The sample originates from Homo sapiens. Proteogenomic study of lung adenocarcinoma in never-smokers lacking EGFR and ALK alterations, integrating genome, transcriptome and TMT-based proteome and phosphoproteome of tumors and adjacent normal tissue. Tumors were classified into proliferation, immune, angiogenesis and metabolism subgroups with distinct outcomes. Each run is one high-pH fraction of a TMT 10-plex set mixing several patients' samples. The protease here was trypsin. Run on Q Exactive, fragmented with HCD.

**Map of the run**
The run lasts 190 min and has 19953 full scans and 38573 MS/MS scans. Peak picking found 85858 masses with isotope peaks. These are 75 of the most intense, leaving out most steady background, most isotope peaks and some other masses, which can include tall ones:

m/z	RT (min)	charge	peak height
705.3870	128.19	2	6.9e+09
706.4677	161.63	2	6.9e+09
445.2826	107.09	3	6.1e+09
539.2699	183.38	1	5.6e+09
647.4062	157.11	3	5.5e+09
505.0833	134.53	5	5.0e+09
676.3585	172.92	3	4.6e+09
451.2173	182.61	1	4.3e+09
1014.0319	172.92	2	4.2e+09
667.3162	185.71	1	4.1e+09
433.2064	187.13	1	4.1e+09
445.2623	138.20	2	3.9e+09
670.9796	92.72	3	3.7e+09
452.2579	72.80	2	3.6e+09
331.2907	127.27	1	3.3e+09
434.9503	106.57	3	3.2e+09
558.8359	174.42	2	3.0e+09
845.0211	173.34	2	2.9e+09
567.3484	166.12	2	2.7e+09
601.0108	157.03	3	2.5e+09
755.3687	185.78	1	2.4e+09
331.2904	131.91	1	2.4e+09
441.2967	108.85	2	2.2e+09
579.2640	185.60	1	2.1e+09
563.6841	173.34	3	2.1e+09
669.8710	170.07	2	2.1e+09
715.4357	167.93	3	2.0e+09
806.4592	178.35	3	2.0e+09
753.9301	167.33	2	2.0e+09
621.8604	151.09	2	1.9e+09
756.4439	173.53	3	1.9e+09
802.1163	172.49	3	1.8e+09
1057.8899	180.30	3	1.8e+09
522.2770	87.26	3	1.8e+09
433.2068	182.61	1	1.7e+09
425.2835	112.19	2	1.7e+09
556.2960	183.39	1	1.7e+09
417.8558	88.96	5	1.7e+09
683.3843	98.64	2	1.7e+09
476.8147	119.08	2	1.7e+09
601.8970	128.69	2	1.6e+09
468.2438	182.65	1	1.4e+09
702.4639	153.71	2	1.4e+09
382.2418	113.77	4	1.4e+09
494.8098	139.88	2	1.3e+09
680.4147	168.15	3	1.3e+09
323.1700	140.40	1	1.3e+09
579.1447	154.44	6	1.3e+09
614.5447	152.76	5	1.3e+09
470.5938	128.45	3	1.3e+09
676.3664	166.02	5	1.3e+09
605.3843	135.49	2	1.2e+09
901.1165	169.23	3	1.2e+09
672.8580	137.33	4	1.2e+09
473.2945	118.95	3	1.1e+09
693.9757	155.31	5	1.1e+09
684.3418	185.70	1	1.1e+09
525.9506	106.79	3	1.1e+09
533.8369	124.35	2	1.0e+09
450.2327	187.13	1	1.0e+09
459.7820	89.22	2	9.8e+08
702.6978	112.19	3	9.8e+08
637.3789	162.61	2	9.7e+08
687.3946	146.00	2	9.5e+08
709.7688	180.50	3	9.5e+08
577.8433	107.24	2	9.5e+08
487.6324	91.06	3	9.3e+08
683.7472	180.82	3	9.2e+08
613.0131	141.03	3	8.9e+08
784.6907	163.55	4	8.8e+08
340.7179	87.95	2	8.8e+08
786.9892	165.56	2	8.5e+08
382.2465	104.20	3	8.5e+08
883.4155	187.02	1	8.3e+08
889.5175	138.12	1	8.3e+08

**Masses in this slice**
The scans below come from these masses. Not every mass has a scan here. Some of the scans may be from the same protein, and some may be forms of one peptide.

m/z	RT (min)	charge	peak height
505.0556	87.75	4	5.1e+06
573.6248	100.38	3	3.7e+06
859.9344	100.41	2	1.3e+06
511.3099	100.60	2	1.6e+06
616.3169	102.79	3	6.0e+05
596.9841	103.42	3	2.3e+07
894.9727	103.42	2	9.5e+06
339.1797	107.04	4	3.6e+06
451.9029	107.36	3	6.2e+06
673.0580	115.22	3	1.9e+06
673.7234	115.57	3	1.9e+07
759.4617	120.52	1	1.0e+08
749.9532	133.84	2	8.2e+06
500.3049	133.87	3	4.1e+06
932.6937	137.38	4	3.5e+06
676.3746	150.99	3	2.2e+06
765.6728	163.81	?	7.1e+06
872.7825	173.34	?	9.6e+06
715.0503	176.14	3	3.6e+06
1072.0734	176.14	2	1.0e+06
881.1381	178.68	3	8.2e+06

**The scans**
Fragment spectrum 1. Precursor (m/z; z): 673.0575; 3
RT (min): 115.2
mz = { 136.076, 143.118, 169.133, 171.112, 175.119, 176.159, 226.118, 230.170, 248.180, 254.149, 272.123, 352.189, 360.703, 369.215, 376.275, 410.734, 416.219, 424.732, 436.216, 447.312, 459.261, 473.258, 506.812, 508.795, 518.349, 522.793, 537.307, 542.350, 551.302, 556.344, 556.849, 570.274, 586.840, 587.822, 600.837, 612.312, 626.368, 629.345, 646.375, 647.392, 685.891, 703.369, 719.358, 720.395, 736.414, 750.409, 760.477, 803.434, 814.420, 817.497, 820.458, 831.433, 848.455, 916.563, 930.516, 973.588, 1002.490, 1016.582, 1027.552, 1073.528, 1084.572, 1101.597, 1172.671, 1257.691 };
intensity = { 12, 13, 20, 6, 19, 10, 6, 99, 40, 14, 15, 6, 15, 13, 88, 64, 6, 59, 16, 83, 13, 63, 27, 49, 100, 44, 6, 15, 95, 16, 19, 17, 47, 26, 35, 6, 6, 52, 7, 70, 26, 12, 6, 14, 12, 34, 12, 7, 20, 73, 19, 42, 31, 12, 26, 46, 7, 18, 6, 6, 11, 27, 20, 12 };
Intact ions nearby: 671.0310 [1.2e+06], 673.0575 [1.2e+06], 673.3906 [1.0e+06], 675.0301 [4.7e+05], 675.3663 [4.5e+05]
Hits: {"(+229.16)-YRGNQPVGVGLEAAK(+229.16)": 0.99}
From: Thrombospondin-2 (THBS2, P35442)
Fragment matches:
immonium Y: 136.076
int. GL-CO: 143.118
int. GL: 171.112
int. QP: 226.118
tag ion: 230.170
int. PVG: 254.149
int. EAA: 272.123
b4-NH3(2+): 352.189
b4(2+): 360.703
y1: 376.275
b5-NH3(2+): 416.219
b5(2+): 424.732
y2: 447.312
b6(2+): 473.258
y3: 518.349
b7(2+): 522.793
b8(2+): 551.302
b9(2+): 600.837
b10(2+): 629.345
y4: 647.392
b11(2+): 685.891
b4-NH3: 703.369
b4: 720.395
b12(2+): 750.409
y5: 760.477
y6: 817.497
a5: 820.458
b5-NH3: 831.433
b5: 848.455
y7: 916.563
y8: 973.588
b7-NH3: 1027.552
b8-NH3: 1084.572
b8: 1101.597
b10: 1257.691

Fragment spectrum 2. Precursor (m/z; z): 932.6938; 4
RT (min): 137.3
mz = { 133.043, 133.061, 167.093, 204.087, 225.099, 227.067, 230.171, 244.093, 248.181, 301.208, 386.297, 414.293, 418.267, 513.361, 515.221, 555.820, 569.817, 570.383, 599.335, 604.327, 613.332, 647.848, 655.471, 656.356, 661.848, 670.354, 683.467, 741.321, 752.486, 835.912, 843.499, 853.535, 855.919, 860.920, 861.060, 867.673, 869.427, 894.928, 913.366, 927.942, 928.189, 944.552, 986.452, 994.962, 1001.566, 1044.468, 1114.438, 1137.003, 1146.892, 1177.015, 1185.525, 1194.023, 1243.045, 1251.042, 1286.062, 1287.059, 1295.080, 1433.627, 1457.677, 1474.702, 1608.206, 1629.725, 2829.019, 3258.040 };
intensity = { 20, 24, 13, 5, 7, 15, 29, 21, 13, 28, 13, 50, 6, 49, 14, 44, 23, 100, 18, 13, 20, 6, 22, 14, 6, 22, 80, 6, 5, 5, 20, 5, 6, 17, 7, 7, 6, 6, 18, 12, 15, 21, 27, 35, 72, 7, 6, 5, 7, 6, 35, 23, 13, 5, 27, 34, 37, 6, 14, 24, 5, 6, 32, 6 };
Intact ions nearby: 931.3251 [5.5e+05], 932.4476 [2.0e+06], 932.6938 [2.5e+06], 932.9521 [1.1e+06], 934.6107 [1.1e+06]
Hits: {"(+229.16)-ALVGIC(+57.02)TGHSNPGEDARDGDAEEVRELGTVEEN as its M+2 isotope": 0.90}
From: Raftlin (RFTN1, Q14699)
Fragment matches:
immonium C(cam): 133.043
y1: 133.061
int. HS: 225.099
tag ion: 230.171
y2-H2O: 244.093
b1: 301.208
a2: 386.297
b2: 414.293
b3: 513.361
b9(2+): 569.817
b4: 570.383
b10-H2O(2+): 604.327
b10(2+): 613.332
a5: 655.471
b11(2+): 670.354
b5: 683.467
b6: 843.499
b15-NH3(2+): 860.920
b23(3+): 861.060
b15(2+): 869.427
p-NH3(4+): 927.942
p-NH3(4+) isotope: 928.189
b7: 944.552
y18-NH3(2+): 986.452
y18(2+): 994.962
b8: 1001.566
y21-NH3(2+): 1137.003
y22-NH3(2+): 1185.525
y24-NH3(2+): 1286.062
y27-NH3(2+): 1433.627
y13-NH3: 1457.677
y13: 1474.702
y15-NH3: 1629.725

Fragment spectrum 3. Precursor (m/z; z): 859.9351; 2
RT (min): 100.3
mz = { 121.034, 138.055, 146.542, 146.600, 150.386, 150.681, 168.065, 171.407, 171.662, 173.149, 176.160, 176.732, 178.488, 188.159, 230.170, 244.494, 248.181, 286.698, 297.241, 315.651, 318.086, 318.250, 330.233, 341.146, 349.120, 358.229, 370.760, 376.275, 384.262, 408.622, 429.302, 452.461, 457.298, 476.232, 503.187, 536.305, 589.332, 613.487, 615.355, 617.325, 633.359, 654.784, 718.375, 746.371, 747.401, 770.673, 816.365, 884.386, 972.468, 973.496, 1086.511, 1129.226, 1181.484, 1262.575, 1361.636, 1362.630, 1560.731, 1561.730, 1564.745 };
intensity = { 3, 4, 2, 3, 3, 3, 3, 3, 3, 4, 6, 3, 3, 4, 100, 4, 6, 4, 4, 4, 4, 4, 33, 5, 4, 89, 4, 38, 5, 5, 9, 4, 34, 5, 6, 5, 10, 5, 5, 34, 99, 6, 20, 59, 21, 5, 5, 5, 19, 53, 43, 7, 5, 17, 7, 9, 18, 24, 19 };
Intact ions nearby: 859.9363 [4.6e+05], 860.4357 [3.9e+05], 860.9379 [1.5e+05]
Hits: {"(+229.16)-QVC(+57.02)EPENPC(+57.02)K(+229.16)": 0.99}
From: Thrombospondin-2 (THBS2, P35442)
Fragment matches:
tag ion: 230.170
a1: 330.233
int. PEN: 341.146
b1: 358.229
y1: 376.275
a2: 429.302
b2: 457.298
y2: 536.305
a3: 589.332
b3: 617.325
y3: 633.359
a4: 718.375
b4: 746.371
y4: 747.401
b6: 972.468
y6: 973.496
b7: 1086.511
y8: 1262.575
y9: 1361.636
y9 isotope: 1362.630

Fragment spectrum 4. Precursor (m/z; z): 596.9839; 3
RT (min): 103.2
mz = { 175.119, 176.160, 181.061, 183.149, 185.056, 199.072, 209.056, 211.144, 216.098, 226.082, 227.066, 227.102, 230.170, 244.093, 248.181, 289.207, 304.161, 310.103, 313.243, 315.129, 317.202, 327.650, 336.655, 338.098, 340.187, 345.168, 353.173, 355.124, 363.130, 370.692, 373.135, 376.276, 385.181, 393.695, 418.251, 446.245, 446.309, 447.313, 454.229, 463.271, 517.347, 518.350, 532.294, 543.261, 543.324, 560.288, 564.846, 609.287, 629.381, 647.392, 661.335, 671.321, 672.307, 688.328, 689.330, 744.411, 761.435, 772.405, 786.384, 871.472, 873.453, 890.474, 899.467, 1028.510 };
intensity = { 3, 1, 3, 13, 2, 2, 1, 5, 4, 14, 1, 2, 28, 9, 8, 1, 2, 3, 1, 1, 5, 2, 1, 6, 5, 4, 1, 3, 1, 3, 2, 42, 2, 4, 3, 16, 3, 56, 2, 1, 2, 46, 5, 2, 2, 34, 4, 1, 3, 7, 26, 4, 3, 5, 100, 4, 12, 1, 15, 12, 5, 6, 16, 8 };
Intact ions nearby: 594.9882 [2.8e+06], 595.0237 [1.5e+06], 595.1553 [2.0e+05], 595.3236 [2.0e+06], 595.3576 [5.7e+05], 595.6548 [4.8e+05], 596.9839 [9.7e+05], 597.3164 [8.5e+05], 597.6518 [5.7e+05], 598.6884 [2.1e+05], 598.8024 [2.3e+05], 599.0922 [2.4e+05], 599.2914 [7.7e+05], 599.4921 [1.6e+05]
Hits: {"(+229.16)-SENEPIENEAAK(+229.16)": 0.99}
From: Succinate--CoA ligase [GDP-forming] subunit beta, mitochondrial (SUCLG2, Q96I99)
Fragment matches:
int. PI-CO: 183.149
int. PI: 211.144
int. EN-CO: 216.098
int. EN-H2O: 226.082
int. EP: 227.102
tag ion: 230.170
int. EN: 244.093
a1: 289.207
int. NEA: 315.129
b1: 317.202
int. EPI: 340.187
int. ENE-H2O: 355.124
int. ENE: 373.135
y1: 376.276
a2: 418.251
b2: 446.245
y2: 447.313
int. NEPI: 454.229
y3: 518.350
a3: 532.294
b3-NH3: 543.261
b3: 560.288
y4-H2O: 629.381
y4: 647.392
a4: 661.335
b4-H2O: 671.321
b4-NH3: 672.307
b4: 689.330
y5-NH3: 744.411
y5: 761.435
b5: 786.384
a6: 871.472
y6-NH3: 873.453
y6: 890.474
b6: 899.467
b7: 1028.510

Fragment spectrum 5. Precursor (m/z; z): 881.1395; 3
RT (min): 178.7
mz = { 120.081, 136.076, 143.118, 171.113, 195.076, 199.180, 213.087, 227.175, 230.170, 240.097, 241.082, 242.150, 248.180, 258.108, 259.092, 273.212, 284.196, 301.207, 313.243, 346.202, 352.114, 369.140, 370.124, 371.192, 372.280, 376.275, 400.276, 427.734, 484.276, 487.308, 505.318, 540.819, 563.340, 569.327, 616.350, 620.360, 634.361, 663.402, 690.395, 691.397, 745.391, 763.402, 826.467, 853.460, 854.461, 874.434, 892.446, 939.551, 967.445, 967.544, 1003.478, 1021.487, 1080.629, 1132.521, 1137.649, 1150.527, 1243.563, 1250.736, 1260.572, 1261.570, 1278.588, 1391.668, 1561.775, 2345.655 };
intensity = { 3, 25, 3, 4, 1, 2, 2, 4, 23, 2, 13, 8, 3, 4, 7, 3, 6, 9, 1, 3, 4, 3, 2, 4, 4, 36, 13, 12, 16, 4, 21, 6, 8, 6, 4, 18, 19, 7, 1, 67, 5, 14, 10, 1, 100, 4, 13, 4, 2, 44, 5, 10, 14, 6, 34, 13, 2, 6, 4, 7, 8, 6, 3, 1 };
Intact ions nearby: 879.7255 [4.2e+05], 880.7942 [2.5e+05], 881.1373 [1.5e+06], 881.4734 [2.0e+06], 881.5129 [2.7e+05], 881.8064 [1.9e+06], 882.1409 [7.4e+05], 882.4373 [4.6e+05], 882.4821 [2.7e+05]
Hits: {"(+229.16)-AVYGAYILGILQEEEEEEK(+229.16)": 0.99}
From: Coiled-coil domain-containing protein 43 (CCDC43, Q96MW1)
Fragment matches:
immonium Y: 136.076
int. LG-CO: 143.118
int. LG: 171.113
int. IL-CO: 199.180
int. IL: 227.175
tag ion: 230.170
int. QE-H2O: 240.097
int. EE-H2O: 241.082
int. LQ: 242.150
int. QE: 258.108
int. EE: 259.092
a1: 273.212
int. ILG: 284.196
b1: 301.207
int. LQE: 371.192
a2: 372.280
y1: 376.275
b2: 400.276
int. ILQE: 484.276
y2-H2O: 487.308
y2: 505.318
b3: 563.340
y3-H2O: 616.350
b4: 620.360
y3: 634.361
a5: 663.402
b5: 691.397
y4-H2O: 745.391
y4: 763.402
a6: 826.467
b6: 854.461
y5-H2O: 874.434
y5: 892.446
a7: 939.551
b7: 967.544
y6-H2O: 1003.478
y6: 1021.487
b8: 1080.629
y7-H2O: 1132.521
b9: 1137.649
y7: 1150.527
b10: 1250.736
y8-H2O: 1260.572
y8-NH3: 1261.570
y8: 1278.588
y9: 1391.668
y11: 1561.775

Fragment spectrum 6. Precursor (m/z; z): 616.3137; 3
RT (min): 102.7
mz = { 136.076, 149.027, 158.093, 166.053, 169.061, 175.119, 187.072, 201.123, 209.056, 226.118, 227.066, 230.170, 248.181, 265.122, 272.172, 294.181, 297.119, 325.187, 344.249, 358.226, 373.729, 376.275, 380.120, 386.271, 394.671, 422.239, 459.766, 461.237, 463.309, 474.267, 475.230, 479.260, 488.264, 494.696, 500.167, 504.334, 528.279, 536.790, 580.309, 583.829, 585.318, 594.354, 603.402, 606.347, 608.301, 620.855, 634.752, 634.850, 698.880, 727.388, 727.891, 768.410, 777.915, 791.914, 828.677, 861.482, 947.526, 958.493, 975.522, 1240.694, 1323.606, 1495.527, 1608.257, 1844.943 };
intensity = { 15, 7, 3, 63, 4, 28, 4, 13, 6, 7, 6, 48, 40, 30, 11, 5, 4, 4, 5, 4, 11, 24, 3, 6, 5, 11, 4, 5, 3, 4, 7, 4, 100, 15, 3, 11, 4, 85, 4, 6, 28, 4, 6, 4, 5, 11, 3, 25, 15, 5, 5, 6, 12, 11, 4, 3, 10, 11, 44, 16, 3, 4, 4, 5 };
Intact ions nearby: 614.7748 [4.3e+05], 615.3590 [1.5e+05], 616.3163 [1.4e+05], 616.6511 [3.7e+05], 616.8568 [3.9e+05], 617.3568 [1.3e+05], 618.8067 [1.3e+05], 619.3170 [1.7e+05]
Hits: {"(+229.16)-RPQYSNPPVQGEVM(+15.99)": 0.99}
From: Y-box-binding protein 1 (YBX1, P67809)
Fragment matches:
immonium Y: 136.076
y1: 166.053
int. GE-H2O: 169.061
int. GE: 187.072
y2-CH4SO: 201.123
int. PQ: 226.118
tag ion: 230.170
y2: 265.122
int. PPV: 294.181
int. PVQ: 325.187
b1: 386.271
b5-H2O(2+): 422.239
b6-H2O(2+): 479.260
b6(2+): 488.264
b7-NH3(2+): 528.279
b7(2+): 536.790
b8(2+): 585.318
b3-NH3: 594.354
int. PPVQGE: 608.301
b9(2+): 634.850
b10(2+): 698.880
b11(2+): 727.388
b11(2+) isotope: 727.891
b12(2+): 791.914
b5: 861.482
a6: 947.526
b6-NH3: 958.493
b6: 975.522

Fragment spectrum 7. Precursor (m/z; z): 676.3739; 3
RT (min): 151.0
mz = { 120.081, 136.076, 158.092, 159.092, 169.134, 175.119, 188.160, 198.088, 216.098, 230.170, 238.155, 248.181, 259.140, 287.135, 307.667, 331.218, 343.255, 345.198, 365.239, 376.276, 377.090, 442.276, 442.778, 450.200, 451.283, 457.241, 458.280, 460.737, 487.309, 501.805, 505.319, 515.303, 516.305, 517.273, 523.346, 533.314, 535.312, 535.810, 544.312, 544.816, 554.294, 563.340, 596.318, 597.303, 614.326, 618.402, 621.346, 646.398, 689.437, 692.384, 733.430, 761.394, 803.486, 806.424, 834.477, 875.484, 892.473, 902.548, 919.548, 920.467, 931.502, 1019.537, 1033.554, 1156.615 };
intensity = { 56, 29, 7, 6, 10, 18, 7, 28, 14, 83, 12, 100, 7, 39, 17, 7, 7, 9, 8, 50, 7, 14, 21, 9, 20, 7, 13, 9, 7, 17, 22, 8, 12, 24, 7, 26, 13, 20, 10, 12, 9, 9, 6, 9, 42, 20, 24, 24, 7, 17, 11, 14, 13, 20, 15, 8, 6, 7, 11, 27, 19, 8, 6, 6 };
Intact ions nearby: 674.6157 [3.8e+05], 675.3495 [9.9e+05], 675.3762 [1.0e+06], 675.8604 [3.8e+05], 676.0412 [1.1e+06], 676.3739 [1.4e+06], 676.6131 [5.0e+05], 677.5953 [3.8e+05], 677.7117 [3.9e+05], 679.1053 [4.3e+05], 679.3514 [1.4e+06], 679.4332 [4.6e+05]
Hits: {"(+229.16)-TTTLSM(+15.99)LTGLFPPTSGR as its M+2 isotope": 0.90}
From: Phospholipid-transporting ATPase ABCA3 (ABCA3, Q99758)
Fragment matches:
immonium F: 120.081
y1-NH3: 158.092
y1: 175.119
tag ion: 230.170
y5(2+): 259.140
y6(2+): 307.667
b1: 331.218
a3: 505.319
b3-H2O: 515.303
b3-H2O isotope: 516.305
y5: 517.273
b3: 533.314
y6-H2O: 596.318
y6-NH3: 597.303
y6: 614.326
a4: 618.402
b4: 646.398
b5: 733.430
y7: 761.394
y9: 931.502

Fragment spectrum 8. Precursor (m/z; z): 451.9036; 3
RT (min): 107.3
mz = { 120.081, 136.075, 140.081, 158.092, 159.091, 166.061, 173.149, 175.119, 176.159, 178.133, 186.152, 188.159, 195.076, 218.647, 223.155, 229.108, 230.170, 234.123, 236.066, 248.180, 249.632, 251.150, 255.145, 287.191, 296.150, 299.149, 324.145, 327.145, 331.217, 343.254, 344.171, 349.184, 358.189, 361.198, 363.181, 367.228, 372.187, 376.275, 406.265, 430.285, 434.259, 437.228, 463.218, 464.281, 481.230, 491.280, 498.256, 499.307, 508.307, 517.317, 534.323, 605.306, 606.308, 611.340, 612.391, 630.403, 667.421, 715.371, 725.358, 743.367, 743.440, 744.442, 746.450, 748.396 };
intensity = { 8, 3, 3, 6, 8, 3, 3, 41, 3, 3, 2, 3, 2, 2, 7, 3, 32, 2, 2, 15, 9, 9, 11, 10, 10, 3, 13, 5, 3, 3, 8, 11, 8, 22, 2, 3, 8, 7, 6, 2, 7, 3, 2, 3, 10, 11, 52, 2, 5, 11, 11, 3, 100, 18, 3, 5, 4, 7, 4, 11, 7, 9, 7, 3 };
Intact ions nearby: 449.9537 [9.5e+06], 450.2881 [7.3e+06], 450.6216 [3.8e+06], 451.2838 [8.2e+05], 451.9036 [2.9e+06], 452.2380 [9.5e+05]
Hits: {"(+229.16)-GFGDHIHWR": 0.99}
From: Thioredoxin domain-containing protein 12 (TXNDC12, O95881)
Fragment matches:
immonium F: 120.081
y1-NH3: 158.092
immonium W: 159.091
y1: 175.119
int. HI-CO: 223.155
tag ion: 230.170
y3(2+): 249.632
int. HI: 251.150
b1: 287.191
int. HW-CO: 296.150
int. HW: 324.145
y2-NH3: 344.171
y2: 361.198
b5-H2O(2+): 363.181
b5(2+): 372.187
a2: 406.265
b2: 434.259
int. IHW: 437.228
y3-NH3: 481.230
b3: 491.280
y3: 498.256
b4: 606.308
y4: 611.340
a5: 715.371
b5-H2O: 725.358
b5: 743.367
y5: 748.396

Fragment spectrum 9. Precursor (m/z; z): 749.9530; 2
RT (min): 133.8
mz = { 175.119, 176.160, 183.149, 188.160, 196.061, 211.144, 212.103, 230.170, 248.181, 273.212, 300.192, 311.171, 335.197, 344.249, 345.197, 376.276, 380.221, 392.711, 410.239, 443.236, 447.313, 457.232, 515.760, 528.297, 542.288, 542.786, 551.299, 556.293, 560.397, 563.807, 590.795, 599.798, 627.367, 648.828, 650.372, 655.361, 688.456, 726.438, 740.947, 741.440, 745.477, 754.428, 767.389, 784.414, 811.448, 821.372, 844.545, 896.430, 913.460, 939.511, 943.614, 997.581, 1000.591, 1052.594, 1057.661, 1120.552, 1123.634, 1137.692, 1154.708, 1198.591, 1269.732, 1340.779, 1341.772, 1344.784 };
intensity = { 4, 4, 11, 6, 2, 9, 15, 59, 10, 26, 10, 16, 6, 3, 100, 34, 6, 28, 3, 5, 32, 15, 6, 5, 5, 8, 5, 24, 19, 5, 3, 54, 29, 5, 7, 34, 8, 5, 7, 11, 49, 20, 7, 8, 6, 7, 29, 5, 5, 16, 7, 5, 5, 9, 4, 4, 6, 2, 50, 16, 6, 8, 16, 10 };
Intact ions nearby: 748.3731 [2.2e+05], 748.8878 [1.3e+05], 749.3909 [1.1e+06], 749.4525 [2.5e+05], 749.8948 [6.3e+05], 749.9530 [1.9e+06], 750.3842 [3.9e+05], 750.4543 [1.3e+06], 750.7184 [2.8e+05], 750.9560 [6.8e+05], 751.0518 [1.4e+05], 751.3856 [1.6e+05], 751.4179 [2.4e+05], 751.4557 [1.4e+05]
Hits: {"(+229.16)-DPNVVGQLAK(+229.16)": 0.99}
From: Succinate--CoA ligase [GDP-forming] subunit beta, mitochondrial (SUCLG2, Q96I99)
Fragment matches:
int. PN: 212.103
tag ion: 230.170
int. PNV: 311.171
b1: 345.197
y1: 376.276
int. PNVV: 410.239
y2: 447.313
a3: 528.297
b3: 556.293
y3: 560.397
a4: 627.367
b4: 655.361
y4: 688.456
a5: 726.438
p-H2O(2+): 740.947
p-NH3(2+): 741.440
y5: 745.477
b5: 754.428
b6: 811.448
y6: 844.545
b7: 939.511
y7: 943.614
b8: 1052.594
y8: 1057.661
b9: 1123.634
y9-NH3: 1137.692
y9: 1154.708

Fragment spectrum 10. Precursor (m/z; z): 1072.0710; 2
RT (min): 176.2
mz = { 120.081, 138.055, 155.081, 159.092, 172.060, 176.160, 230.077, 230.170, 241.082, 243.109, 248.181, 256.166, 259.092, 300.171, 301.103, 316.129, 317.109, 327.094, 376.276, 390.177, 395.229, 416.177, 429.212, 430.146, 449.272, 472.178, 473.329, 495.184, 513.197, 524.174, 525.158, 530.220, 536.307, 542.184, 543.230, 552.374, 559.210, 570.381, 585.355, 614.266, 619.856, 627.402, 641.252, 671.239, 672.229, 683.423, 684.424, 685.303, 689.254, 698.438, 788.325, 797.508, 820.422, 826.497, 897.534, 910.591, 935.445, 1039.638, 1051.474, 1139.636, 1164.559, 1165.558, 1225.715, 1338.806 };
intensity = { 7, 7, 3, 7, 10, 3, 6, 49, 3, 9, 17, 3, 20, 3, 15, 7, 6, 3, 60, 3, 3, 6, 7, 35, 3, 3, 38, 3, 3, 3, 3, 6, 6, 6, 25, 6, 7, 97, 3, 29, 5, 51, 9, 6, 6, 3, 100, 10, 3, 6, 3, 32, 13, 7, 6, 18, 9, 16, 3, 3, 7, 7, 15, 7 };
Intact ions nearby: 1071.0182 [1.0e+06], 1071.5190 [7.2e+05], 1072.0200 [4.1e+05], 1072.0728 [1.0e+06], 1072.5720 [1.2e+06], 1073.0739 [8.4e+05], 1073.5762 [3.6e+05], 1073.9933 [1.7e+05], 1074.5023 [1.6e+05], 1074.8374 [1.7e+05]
Hits: {"VSNDNQFLWELIGGPPK(+229.16)": 0.99}
From: Thrombospondin-2 (THBS2, P35442)
Fragment matches:
immonium F: 120.081
int. GP: 155.081
immonium W: 159.092
int. ND: 230.077
tag ion: 230.170
int. NQ: 243.109
int. LW: 300.171
int. WE: 316.129
int. SND: 317.109
y1: 376.276
int. NQF: 390.177
b4: 416.177
int. LWE: 429.212
int. NDNQ: 472.178
y2: 473.329
b5-NH3: 513.197
b5: 530.220
y3-H2O: 552.374
y3: 570.381
y4: 627.402
b6-NH3: 641.252
y5: 684.424
b7-NH3: 788.325
y6: 797.508
y7: 910.591
y8: 1039.638
y9: 1225.715
y10: 1338.806

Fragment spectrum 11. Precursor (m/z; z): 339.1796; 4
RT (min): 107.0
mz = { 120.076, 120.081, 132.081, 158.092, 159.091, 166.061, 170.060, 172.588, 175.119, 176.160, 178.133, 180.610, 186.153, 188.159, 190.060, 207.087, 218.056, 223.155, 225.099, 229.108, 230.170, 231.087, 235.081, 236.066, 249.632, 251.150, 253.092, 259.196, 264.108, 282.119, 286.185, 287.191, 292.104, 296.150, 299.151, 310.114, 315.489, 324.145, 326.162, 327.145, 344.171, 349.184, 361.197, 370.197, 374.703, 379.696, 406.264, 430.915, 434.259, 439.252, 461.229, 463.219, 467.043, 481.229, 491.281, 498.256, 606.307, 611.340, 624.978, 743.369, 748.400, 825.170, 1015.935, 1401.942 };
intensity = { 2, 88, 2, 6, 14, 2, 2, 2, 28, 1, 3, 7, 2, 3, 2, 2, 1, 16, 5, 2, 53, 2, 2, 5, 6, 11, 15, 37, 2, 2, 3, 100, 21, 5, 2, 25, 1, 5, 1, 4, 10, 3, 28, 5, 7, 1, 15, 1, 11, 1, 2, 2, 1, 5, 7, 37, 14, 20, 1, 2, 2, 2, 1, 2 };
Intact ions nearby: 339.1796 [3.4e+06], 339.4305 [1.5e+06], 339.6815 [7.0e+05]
Same neutral mass as scan 8, in a different charge state and at about the same time. Shared peaks include that scan's b4, b5, y1, y2, y3, y3(2+), y4 and y5.
Hits: {"(+229.16)-GFGDHIHWR": 0.99}
From: Thioredoxin domain-containing protein 12 (TXNDC12, O95881)
Fragment matches:
immonium F: 120.081
y1-NH3: 158.092
immonium W: 159.091
y2-NH3(2+): 172.588
y1: 175.119
int. HI-CO: 223.155
int. DH-CO: 225.099
tag ion: 230.170
y3(2+): 249.632
int. HI: 251.150
int. DH: 253.092
a1: 259.196
b1: 287.191
int. HW-CO: 296.150
int. GDH: 310.114
int. HW: 324.145
y2-NH3: 344.171
y2: 361.197
y5(2+): 374.703
a2: 406.264
b2: 434.259
y3-NH3: 481.229
b3: 491.281
y3: 498.256
b4: 606.307
y4: 611.340
b5: 743.369
y5: 748.400

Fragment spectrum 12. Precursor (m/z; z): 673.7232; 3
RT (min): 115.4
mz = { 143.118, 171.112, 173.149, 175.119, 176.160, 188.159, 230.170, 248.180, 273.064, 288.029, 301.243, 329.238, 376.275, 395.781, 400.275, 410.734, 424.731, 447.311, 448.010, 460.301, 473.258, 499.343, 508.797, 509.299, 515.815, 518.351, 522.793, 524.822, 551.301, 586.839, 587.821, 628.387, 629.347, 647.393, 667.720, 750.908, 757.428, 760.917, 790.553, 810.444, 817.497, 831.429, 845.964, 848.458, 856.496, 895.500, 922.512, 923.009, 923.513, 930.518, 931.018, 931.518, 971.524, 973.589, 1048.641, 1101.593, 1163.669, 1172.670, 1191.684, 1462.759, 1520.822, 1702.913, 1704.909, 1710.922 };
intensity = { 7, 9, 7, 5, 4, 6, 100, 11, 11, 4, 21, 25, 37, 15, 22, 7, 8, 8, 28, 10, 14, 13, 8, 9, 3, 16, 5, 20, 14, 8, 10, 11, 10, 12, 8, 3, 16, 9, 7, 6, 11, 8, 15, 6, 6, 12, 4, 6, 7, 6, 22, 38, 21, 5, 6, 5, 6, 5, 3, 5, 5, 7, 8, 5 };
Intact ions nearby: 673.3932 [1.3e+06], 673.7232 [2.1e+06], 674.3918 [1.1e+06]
Hits: {"(+229.16)-YRGNQPVGVGLEAAK(+229.16) as its M+2 isotope": 0.99}
From: Thrombospondin-2 (THBS2, P35442)
Fragment matches:
tag ion: 230.170
y1: 376.275
b5(2+): 424.731
y2: 447.311
b6(2+): 473.258
y3: 518.351
b7(2+): 522.793
b8(2+): 551.301
b10(2+): 629.347
y4: 647.393
y6: 817.497
b5-NH3: 831.429
b5: 848.458
y8: 973.589
b8: 1101.593

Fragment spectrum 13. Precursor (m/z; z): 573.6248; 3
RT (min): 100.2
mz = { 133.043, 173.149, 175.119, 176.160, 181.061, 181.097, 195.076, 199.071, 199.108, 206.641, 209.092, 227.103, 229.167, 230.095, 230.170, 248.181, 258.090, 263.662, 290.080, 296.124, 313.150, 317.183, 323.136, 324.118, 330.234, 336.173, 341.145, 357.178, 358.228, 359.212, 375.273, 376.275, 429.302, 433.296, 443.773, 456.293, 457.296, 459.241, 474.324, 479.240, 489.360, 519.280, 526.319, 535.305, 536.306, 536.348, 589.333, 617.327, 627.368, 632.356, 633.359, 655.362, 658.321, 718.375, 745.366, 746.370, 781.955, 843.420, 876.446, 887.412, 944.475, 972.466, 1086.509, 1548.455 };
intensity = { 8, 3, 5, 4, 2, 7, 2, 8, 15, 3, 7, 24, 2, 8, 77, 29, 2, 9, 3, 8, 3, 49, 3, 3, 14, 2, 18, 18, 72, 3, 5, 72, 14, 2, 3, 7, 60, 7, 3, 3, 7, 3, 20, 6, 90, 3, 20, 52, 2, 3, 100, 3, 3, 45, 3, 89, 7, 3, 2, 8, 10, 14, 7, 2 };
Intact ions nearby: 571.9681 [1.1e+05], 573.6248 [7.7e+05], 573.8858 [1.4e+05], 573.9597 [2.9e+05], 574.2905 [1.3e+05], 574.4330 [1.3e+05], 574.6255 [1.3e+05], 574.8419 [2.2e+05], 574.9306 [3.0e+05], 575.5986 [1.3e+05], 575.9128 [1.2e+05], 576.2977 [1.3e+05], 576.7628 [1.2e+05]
Same neutral mass as scan 3, in a different charge state and at about the same time. Shared peaks include scan 3's b2, b3, b4, b6, b7, y1, y2 and y3.
Hits: {"(+229.16)-QVC(+57.02)EPENPC(+57.02)K(+229.16)": 0.99}
From: Thrombospondin-2 (THBS2, P35442)
Fragment matches:
immonium C(cam): 133.043
int. EP-CO: 199.108
int. EP-H2O: 209.092
int. EP: 227.103
int. PC(+57.02)-CO: 230.095
tag ion: 230.170
int. PC(+57.02): 258.090
int. C(+57.02)E: 290.080
y3(2+): 317.183
int. PEN-H2O: 323.136
a1: 330.234
int. PEN: 341.145
b1: 358.228
y1: 376.275
a2: 429.302
b2: 457.296
y2-NH3: 519.280
y2: 536.306
a3: 589.333
b3: 617.327
y3: 633.359
a4: 718.375
b4: 746.370
b5: 843.420
y5: 876.446
a6: 944.475
b6: 972.466
b7: 1086.509

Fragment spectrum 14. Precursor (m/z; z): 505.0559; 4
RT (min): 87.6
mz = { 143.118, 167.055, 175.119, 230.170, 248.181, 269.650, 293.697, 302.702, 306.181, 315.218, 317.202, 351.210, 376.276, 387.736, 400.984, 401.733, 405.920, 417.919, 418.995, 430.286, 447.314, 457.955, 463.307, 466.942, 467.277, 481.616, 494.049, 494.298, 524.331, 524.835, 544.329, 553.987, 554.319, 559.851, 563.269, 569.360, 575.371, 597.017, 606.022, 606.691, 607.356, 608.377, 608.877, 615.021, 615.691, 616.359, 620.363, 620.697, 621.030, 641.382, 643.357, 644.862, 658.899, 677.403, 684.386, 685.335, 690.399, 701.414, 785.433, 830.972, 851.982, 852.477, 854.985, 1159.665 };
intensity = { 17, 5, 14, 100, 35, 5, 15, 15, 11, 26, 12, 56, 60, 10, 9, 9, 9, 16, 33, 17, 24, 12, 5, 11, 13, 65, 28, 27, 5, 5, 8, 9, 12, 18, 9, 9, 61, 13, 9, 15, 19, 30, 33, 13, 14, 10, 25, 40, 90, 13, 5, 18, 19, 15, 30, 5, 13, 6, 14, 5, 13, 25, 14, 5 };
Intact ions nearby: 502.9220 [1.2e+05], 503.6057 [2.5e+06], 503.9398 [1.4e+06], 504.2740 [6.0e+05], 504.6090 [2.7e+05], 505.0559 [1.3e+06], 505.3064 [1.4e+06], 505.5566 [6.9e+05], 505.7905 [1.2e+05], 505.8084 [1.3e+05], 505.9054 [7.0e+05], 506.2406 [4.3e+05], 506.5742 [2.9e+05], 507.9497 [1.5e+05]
Hits: {"(+229.16)-SIRDTPAK(+229.16)N(+0.98)AQK(+229.16)": 0.98}
From: Nucleophosmin (NPM1, P06748)
Fragment matches:
tag ion: 230.170
b3(2+): 293.697
b1: 317.202
b4(2+): 351.210
y1: 376.276
b5(2+): 401.733
y7(3+): 405.920
b2: 430.286
b9(3+): 481.616
y5(2+): 524.331
y5(2+) isotope: 524.835
int. AK(+229.16)N(+0.98): 544.329
y6(2+): 559.851
b3-NH3: 569.360
y3: 575.371
y7(2+): 608.377
y7(2+) isotope: 608.877
int. PAK(+229.16)N(+0.98): 641.382
y8(2+): 658.899
b4-NH3: 684.386
y4: 690.399
b4: 701.414
b5-NH3: 785.433

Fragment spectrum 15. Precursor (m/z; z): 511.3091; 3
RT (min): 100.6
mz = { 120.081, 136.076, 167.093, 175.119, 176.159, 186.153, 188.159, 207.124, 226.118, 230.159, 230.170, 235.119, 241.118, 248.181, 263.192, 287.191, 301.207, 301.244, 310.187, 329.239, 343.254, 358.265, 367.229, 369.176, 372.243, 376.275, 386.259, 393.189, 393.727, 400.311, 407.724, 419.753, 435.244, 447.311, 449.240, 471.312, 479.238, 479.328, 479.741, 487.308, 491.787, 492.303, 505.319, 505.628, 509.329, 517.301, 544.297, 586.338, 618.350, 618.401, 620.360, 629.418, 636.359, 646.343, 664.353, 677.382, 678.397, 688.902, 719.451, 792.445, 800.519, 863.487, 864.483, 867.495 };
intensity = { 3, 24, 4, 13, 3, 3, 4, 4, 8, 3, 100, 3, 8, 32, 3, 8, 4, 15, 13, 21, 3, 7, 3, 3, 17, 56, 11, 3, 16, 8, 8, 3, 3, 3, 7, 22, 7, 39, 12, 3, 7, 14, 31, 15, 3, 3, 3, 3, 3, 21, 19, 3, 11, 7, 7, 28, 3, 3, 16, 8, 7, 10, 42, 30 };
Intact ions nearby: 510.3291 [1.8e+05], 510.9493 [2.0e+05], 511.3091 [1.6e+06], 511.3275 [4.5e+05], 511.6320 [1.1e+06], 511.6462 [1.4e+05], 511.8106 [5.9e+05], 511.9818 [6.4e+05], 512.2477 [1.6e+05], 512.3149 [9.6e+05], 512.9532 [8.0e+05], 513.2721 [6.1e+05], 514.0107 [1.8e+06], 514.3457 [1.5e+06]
Hits: no confident match

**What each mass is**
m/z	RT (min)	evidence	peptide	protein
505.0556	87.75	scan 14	(+229.16)-SIRDTPAK(+229.16)N(+0.98)AQK(+229.16)	NPM1
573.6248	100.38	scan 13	(+229.16)-QVC(+57.02)EPENPC(+57.02)K(+229.16)	THBS2
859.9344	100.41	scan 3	(+229.16)-QVC(+57.02)EPENPC(+57.02)K(+229.16)	THBS2
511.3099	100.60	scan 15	unlabelled	-
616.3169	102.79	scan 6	(+229.16)-RPQYSNPPVQGEVM(+15.99)	YBX1
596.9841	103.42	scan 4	(+229.16)-SENEPIENEAAK(+229.16)	SUCLG2
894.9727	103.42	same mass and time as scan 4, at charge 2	(+229.16)-SENEPIENEAAK(+229.16)	SUCLG2
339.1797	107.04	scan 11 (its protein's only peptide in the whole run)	(+229.16)-GFGDHIHWR	TXNDC12 (rests on one peptide)
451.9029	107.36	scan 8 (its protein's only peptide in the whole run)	(+229.16)-GFGDHIHWR	TXNDC12 (rests on one peptide)
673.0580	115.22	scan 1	(+229.16)-YRGNQPVGVGLEAAK(+229.16)	THBS2
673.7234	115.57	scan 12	(+229.16)-YRGNQPVGVGLEAAK(+229.16) as its M+2 isotope	THBS2
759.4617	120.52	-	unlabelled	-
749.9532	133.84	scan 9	(+229.16)-DPNVVGQLAK(+229.16)	SUCLG2
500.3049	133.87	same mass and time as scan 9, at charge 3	(+229.16)-DPNVVGQLAK(+229.16)	SUCLG2
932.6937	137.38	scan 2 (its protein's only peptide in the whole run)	(+229.16)-ALVGIC(+57.02)TGHSNPGEDARDGDAEEVRELGTVEEN as its M+2 isotope	RFTN1 (rests on one peptide)
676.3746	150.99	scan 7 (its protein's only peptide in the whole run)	(+229.16)-TTTLSM(+15.99)LTGLFPPTSGR as its M+2 isotope	ABCA3 (rests on one peptide)
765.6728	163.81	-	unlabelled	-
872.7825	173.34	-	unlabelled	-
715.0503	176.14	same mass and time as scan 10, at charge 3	VSNDNQFLWELIGGPPK(+229.16)	THBS2
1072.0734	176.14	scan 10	VSNDNQFLWELIGGPPK(+229.16)	THBS2
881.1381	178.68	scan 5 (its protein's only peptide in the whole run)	(+229.16)-AVYGAYILGILQEEEEEEK(+229.16)	CCDC43 (rests on one peptide)

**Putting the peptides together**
- Scans 1, 3, 10, 12 and 13: 3 peptides of Thrombospondin-2 (THBS2, P35442). These scans cover residues 297-313, 626-640 and 644-653 of its 1172 residues.
- Scans 4 and 9: 2 peptides of Succinate--CoA ligase [GDP-forming] subunit beta, mitochondrial (SUCLG2, Q96I99). These scans cover residues 109-118 and 280-291 of its 432 residues.